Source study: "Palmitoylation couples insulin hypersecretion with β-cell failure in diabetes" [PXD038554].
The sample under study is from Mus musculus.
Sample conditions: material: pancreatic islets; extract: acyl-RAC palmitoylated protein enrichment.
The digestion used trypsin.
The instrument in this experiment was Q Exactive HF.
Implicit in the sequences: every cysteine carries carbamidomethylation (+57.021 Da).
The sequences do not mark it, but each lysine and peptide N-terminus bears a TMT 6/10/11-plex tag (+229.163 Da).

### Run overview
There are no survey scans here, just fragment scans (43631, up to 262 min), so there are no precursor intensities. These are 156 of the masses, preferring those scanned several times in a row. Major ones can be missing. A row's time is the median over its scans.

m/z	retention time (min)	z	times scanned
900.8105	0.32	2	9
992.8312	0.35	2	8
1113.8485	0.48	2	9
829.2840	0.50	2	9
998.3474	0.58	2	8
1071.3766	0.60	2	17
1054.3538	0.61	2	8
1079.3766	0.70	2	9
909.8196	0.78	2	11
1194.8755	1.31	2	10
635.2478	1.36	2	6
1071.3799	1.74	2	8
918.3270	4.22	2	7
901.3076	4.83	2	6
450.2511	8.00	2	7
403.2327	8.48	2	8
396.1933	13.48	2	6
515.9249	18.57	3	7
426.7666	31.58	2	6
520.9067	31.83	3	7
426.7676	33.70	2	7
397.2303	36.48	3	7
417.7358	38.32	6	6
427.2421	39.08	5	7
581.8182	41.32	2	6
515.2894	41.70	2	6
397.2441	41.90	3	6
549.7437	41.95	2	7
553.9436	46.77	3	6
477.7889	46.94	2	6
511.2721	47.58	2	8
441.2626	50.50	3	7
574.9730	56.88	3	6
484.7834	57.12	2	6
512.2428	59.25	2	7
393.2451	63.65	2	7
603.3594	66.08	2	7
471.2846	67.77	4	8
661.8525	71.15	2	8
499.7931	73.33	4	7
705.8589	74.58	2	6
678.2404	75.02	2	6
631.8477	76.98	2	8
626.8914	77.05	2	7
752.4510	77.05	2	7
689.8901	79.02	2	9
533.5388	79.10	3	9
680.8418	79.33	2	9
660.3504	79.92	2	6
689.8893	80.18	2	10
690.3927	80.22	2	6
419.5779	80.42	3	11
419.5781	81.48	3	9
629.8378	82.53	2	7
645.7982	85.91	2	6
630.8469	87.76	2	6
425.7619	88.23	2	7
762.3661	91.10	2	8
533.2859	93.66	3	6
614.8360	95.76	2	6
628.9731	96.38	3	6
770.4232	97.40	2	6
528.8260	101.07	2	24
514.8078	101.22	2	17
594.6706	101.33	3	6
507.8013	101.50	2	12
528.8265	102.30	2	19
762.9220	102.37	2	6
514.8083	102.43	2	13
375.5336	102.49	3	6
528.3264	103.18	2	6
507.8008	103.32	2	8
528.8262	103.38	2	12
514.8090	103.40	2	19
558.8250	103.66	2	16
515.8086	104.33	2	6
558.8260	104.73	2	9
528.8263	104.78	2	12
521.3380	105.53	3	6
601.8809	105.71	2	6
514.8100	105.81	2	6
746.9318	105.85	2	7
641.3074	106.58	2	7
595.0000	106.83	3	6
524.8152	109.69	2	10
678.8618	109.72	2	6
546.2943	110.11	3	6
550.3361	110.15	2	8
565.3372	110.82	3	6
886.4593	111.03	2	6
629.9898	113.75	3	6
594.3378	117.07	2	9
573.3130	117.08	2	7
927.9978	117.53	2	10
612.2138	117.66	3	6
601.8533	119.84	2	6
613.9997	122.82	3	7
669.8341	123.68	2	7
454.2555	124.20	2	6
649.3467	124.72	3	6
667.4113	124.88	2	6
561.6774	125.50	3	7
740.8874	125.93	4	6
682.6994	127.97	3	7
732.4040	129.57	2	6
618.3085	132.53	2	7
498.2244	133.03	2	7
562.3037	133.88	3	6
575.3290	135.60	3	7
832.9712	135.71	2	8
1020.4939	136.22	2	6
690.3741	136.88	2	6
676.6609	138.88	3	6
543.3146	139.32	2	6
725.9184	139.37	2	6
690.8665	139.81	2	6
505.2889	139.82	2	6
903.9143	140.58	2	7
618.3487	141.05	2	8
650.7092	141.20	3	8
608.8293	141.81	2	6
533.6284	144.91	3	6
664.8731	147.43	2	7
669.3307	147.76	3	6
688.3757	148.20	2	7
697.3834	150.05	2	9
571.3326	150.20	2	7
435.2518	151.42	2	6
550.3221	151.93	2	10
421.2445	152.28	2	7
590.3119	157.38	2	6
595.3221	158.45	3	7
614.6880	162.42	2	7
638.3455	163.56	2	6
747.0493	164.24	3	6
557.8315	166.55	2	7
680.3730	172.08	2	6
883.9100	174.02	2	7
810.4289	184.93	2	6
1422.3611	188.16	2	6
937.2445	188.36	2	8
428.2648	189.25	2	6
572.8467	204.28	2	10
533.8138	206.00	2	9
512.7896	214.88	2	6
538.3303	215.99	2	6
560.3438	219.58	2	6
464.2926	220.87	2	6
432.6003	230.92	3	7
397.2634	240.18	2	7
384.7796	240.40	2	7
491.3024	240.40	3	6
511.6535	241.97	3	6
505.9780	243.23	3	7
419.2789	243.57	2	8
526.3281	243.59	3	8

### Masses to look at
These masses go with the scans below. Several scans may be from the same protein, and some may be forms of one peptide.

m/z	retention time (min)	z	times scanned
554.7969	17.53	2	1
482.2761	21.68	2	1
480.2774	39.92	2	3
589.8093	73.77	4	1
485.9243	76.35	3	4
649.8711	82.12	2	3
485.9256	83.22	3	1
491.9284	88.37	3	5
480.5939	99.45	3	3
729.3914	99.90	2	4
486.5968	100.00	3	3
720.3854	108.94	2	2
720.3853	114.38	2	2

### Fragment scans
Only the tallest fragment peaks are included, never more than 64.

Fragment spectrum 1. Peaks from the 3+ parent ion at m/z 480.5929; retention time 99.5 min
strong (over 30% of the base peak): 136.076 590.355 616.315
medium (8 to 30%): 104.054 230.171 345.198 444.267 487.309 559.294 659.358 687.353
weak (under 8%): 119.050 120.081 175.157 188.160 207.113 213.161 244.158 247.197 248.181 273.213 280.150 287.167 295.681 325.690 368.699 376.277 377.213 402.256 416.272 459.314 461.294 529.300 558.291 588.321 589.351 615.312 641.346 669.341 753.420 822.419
Possible peptides:
- DVDGAYMT(-h2o)K (probable)
Fragment matches:
mz,ion
136.08,imm. Y
616.32,b(4)
590.36,y(3)
559.29,b(3)
659.36,a(5)
687.35,b(5)
230.17,tag ion
345.20,b(1)
104.05,imm. M
444.27,b(2)
753.42,y(4)
376.28,y(1)
295.68,y(3)++
416.27,a(2)
459.31,y(2)
368.70,y(4)-NH3++
287.17,y(3)-NH3++
669.34,b(5)-H2O
377.21,y(4)++
588.32,a(4)

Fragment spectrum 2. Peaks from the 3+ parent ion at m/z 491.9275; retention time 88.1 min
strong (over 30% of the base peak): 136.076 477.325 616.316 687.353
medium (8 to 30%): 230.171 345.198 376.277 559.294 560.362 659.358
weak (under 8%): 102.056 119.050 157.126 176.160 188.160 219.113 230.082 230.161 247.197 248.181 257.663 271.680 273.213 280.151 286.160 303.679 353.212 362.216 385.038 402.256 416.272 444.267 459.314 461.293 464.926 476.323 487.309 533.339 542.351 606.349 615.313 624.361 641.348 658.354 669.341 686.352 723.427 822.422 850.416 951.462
Against scan 1, this peptide measures about 34.00 Da heavier. Shared peaks include that scan's b(1), b(2), b(3), b(4), b(5) and y(1). Shifted by that mass: that scan's y(3) to 624.36.
Possible peptides:
- DVDGAYM(ox)TK (secure)
Fragment matches:
mz,ion
136.08,imm. Y
687.35,b(5)
616.32,b(4)
477.33,y(2)
376.28,y(1)
659.36,a(5)
559.29,b(3)
560.36,y(3)-CH4SO
230.17,tag ion
345.20,b(1)
850.42,b(6)
444.27,b(2)
230.16,y(2)-H2O++
416.27,a(2)
624.36,y(3)
459.31,y(2)-H2O
822.42,a(6)
606.35,y(3)-H2O
303.68,y(3)-H2O++
723.43,y(4)-CH4SO
669.34,b(5)-H2O

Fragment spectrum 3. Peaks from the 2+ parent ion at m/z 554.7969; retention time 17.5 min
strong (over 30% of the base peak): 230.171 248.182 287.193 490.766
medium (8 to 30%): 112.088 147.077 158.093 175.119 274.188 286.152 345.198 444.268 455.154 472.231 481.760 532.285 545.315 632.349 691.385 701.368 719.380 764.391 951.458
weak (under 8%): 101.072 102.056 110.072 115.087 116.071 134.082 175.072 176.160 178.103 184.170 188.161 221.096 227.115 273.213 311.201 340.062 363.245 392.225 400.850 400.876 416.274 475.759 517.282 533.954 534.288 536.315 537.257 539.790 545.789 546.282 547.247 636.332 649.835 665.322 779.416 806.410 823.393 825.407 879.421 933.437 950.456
Possible peptides:
- DVTSSSRQ (secure)
Fragment matches:
mz,ion
230.17,tag ion
345.20,b(1)
764.39,y(7)
481.76,b(7)++
147.08,y(1)
112.09,imm. R-NH3
719.38,b(5)
286.15,y(2)-NH3
632.35,b(4)
701.37,b(5)-H2O
545.32,b(3)
444.27,b(2)
691.39,a(5)
665.32,y(6)
416.27,a(2)
101.07,imm. Q
545.79,precursor-H2O++
806.41,b(6)
547.25,y(5)-NH3
546.28,precursor-NH3++

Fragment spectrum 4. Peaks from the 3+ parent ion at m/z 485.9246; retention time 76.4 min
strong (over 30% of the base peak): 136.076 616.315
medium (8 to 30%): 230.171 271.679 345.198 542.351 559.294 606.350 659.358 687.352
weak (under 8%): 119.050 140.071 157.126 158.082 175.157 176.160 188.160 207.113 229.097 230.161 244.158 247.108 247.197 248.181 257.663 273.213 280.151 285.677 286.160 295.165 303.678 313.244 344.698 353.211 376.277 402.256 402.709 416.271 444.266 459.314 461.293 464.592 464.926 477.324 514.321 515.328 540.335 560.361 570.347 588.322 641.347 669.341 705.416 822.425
Compared with scan 1, this peptide measures about 16.00 Da heavier. The peaks in common include that scan's b(1), b(2), b(3), b(4), b(5), y(1) and y(2). Shifted by that mass, divided by the ion's charge: that scan's y(3) to 606.35, y(3)++ to 303.68.
Possible peptides:
- DVDGAYM(ox)T(-h2o)K (probable)
Fragment matches:
mz,ion
136.08,imm. Y
616.32,b(4)
542.35,y(3)-CH4SO
559.29,b(3)
687.35,b(5)
659.36,a(5)
230.17,tag ion
345.20,b(1)
271.68,y(3)-CH4SO++
606.35,y(3)
444.27,b(2)
376.28,y(1)
416.27,a(2)
459.31,y(2)
303.68,y(3)++
705.42,y(4)-CH4SO
669.34,b(5)-H2O
464.93,precursor-CH4SO+++ isotope
464.59,precursor-CH4SO+++
230.16,y(2)++
295.17,y(3)-NH3++
588.32,a(4)

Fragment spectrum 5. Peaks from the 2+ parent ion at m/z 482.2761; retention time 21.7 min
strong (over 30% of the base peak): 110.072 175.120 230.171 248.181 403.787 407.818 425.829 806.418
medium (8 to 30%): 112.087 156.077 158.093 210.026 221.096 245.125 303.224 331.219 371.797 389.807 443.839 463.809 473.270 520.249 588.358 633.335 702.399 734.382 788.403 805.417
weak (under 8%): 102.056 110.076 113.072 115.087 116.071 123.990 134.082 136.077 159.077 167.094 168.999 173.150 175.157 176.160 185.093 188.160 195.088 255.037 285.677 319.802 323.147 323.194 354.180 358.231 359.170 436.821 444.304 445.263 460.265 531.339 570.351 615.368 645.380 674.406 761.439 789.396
Possible peptides:
- TISGGGSR (secure)
Fragment matches:
mz,ion
230.17,tag ion
175.12,y(1)
158.09,y(1)-NH3
331.22,b(1)
112.09,imm. R-NH3
473.27,precursor-H2O++
520.25,y(6)
702.40,b(6)
633.34,y(7)
245.13,y(2)-NH3
303.22,a(1)
588.36,b(4)
645.38,b(5)
444.30,b(2)
674.41,a(6)
531.34,b(3)
570.35,b(4)-H2O
359.17,y(4)-NH3

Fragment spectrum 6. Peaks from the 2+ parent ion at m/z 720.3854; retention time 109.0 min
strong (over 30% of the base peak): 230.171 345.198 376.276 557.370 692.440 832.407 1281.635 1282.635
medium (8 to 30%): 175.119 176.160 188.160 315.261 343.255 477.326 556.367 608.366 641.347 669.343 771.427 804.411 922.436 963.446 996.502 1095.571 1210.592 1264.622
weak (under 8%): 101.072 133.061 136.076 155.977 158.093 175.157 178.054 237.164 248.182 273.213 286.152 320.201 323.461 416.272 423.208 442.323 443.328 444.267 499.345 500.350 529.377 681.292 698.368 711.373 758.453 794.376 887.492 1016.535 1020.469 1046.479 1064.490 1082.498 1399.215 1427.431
The same neutral mass as scan 1, at another charge, but 10 min later. A modification may sit on another residue here, which would move the fragments between the two sites. Recurring here: that scan's b(1), b(2) and y(1).
Possible peptides:
- DVD(-h2o)GAYMTK (probable)
Fragment matches:
mz,ion
230.17,tag ion
345.20,b(1)
832.41,b(6)
376.28,y(1)
669.34,b(5)
477.33,y(2)
804.41,a(6)
963.45,b(7)
641.35,a(5)
608.37,y(3)
1095.57,y(8)
771.43,y(4)
996.50,y(7)
416.27,a(2)
1046.48,b(8)-H2O
1064.49,b(8)
444.27,b(2)
711.37,precursor-H2O++
136.08,imm. Y

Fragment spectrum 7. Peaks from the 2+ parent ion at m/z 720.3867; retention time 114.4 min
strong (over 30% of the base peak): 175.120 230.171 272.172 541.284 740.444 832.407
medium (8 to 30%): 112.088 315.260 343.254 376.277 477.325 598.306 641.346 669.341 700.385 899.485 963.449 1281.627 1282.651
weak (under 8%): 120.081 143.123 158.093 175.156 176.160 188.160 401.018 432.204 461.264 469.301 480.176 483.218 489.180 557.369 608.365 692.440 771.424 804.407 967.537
Possible peptides:
- D(-h2o)VDGAYMTK (uncertain)
- DVD(-h2o)GAYMTK (uncertain)
Fragment matches (best match):
mz,ion
230.17,tag ion
541.28,b(3)
832.41,b(6)
899.49,y(6)
669.34,b(5)
376.28,y(1)
477.33,y(2)
641.35,a(5)
598.31,b(4)
963.45,b(7)
771.42,y(4)
608.37,y(3)
804.41,a(6)

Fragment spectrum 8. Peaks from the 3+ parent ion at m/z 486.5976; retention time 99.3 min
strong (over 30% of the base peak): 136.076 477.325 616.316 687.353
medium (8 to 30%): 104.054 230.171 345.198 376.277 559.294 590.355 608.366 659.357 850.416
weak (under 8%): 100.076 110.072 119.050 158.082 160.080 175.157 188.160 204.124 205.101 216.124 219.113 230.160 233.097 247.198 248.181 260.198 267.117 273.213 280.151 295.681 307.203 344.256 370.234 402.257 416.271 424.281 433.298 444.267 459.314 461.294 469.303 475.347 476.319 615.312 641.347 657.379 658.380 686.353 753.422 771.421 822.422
Against scan 2, this peptide measures about 15.99 Da lighter. Recurring here: scan 2's b(1), b(2), b(3), b(4), b(5), b(6), y(1) and y(2). Shifted by that mass: scan 2's y(3) to 608.37.
Possible peptides:
- DVDGAYMTK (secure)
Fragment matches:
mz,ion
136.08,imm. Y
477.33,y(2)
616.32,b(4)
687.35,b(5)
659.36,a(5)
376.28,y(1)
104.05,imm. M
559.29,b(3)
608.37,y(3)
230.17,tag ion
345.20,b(1)
590.36,y(3)-H2O
850.42,b(6)
444.27,b(2)
822.42,a(6)
416.27,a(2)
459.31,y(2)-H2O
295.68,y(3)-H2O++
230.16,y(2)-H2O++
205.10,MT-CO internal
233.10,MT internal
753.42,y(4)-H2O

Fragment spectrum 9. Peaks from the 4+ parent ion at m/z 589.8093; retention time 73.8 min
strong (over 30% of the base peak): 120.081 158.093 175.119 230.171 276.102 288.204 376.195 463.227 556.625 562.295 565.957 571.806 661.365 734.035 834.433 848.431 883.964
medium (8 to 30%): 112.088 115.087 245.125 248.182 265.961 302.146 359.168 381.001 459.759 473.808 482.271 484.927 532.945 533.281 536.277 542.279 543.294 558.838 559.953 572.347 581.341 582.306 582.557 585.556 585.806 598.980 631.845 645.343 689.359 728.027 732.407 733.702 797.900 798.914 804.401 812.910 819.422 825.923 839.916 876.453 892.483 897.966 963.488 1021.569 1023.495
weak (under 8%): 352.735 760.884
Possible peptides:
- GRGGGGGGFR(me)GFSSGSAVVSGGSR (outside chance)
- GR(me)GGGGGGFRGFSSGSAVVSGGSR (outside chance)
Fragment matches (best match):
mz,ion
463.23,y(5)
175.12,y(1)
120.08,imm. F
562.30,y(6)
230.17,tag ion
565.96,b(17)+++
571.81,b(11)-NH3++
848.43,b(17)++
158.09,y(1)-NH3
661.37,y(7)
376.20,y(4)
542.28,b(16)+++
812.91,b(16)++
804.40,b(16)-NH3++
585.56,precursor-NH3++++
645.34,b(12)-NH3++
897.97,b(18)++
245.13,y(2)-NH3
598.98,b(18)+++
876.45,y(10)
359.17,y(4)-NH3
112.09,imm. R-NH3
585.81,precursor-NH3++++ isotope
732.41,y(8)
839.92,b(17)-NH3++
543.29,b(10)-NH3++
302.15,y(3)-NH3
963.49,y(11)
760.88,b(15)-NH3++

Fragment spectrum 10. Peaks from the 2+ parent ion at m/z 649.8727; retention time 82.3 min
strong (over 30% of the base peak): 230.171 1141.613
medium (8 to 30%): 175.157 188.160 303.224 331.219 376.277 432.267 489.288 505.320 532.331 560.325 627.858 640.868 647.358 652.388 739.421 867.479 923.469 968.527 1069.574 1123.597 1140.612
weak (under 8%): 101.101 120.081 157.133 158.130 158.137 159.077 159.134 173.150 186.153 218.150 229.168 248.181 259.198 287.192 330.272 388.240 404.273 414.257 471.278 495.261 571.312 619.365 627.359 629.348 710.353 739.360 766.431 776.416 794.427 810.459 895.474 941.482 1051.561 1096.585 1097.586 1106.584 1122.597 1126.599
Possible peptides:
- TTGASFEK (secure)
Fragment matches:
mz,ion
230.17,tag ion
376.28,y(1)
331.22,b(1)
968.53,y(7)
739.42,y(4)
560.33,b(4)
303.22,a(1)
505.32,y(2)
647.36,b(5)
923.47,b(7)
867.48,y(6)
489.29,b(3)
652.39,y(3)
532.33,a(4)
432.27,b(2)
640.87,precursor-H2O++
794.43,b(6)
766.43,a(6)
895.47,a(7)
619.37,a(5)
810.46,y(5)
776.42,b(6)-H2O
404.27,a(2)
629.35,b(5)-H2O
120.08,imm. F
414.26,b(2)-H2O
159.08,TG internal
471.28,b(3)-H2O

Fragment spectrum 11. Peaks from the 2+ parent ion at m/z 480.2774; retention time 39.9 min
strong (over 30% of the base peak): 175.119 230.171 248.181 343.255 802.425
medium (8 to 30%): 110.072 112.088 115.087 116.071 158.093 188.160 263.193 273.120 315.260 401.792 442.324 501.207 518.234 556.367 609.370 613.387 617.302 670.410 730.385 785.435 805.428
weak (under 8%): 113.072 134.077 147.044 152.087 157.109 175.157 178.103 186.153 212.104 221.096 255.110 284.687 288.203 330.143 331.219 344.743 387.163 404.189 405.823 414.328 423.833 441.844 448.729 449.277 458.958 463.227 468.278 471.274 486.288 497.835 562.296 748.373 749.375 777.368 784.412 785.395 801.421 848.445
Possible peptides:
- LVNGGDR (secure)
Fragment matches:
mz,ion
175.12,y(1)
230.17,tag ion
343.26,b(1)
158.09,y(1)-NH3
442.32,b(2)
617.30,y(6)
112.09,imm. R-NH3
315.26,a(1)
556.37,b(3)
785.44,b(6)
501.21,y(5)-NH3
273.12,y(2)-NH3
670.41,b(5)
613.39,b(4)
518.23,y(5)
387.16,y(4)-NH3
330.14,y(3)-NH3
471.27,precursor-H2O++
414.33,a(2)
404.19,y(4)
157.11,y(1)-H2O

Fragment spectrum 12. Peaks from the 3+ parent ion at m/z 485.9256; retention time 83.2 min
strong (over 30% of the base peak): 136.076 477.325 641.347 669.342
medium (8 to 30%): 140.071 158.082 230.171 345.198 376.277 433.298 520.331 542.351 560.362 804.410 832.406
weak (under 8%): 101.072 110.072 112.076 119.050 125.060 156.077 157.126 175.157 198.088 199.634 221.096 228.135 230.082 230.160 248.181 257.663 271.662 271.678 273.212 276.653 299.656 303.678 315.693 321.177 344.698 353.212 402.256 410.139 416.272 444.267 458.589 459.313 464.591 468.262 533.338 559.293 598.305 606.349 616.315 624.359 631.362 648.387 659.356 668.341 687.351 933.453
Possible peptides: not identified

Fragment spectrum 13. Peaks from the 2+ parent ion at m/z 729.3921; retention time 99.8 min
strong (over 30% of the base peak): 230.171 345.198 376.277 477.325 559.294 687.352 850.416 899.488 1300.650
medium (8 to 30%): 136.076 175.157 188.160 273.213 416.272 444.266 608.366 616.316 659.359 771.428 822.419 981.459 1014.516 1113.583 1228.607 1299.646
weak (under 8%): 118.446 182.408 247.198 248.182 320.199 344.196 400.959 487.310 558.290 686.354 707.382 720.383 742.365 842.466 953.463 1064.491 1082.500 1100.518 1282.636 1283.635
Same neutral mass as scan 8, in a different charge state. The peaks in common include scan 8's b(2), b(3), b(4), b(5), b(6), y(1), y(2) and y(3).
Possible peptides:
- DVDGAYMTK (secure)
Fragment matches:
mz,ion
230.17,tag ion
559.29,b(3)
345.20,b(1)
899.49,y(6)
687.35,b(5)
376.28,y(1)
850.42,b(6)
477.33,y(2)
771.43,y(4)
608.37,y(3)
659.36,a(5)
981.46,b(7)
1014.52,y(7)
416.27,a(2)
444.27,b(2)
616.32,b(4)
822.42,a(6)
1113.58,y(8)
136.08,imm. Y
1082.50,b(8)
842.47,y(5)
720.38,precursor-H2O++
953.46,a(7)
1064.49,b(8)-H2O

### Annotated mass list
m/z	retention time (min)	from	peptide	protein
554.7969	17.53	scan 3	DVTSSSRQ	-
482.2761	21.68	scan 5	TISGGGSR	-
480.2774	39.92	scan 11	LVNGGDR	-
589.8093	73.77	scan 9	GRGGGGGGFR(me)GFSSGSAVVSGGSR (only a guess)	-
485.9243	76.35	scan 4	DVDGAYM(ox)T(-h2o)K	-
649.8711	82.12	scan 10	TTGASFEK	Scamp1
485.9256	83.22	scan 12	unlabelled	-
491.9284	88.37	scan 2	DVDGAYM(ox)TK	-
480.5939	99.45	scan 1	DVDGAYMT(-h2o)K	-
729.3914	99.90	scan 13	DVDGAYMTK	-
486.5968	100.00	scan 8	DVDGAYMTK	-
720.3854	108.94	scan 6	DVD(-h2o)GAYMTK	-
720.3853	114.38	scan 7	D(-h2o)VDGAYMTK (site uncertain)	-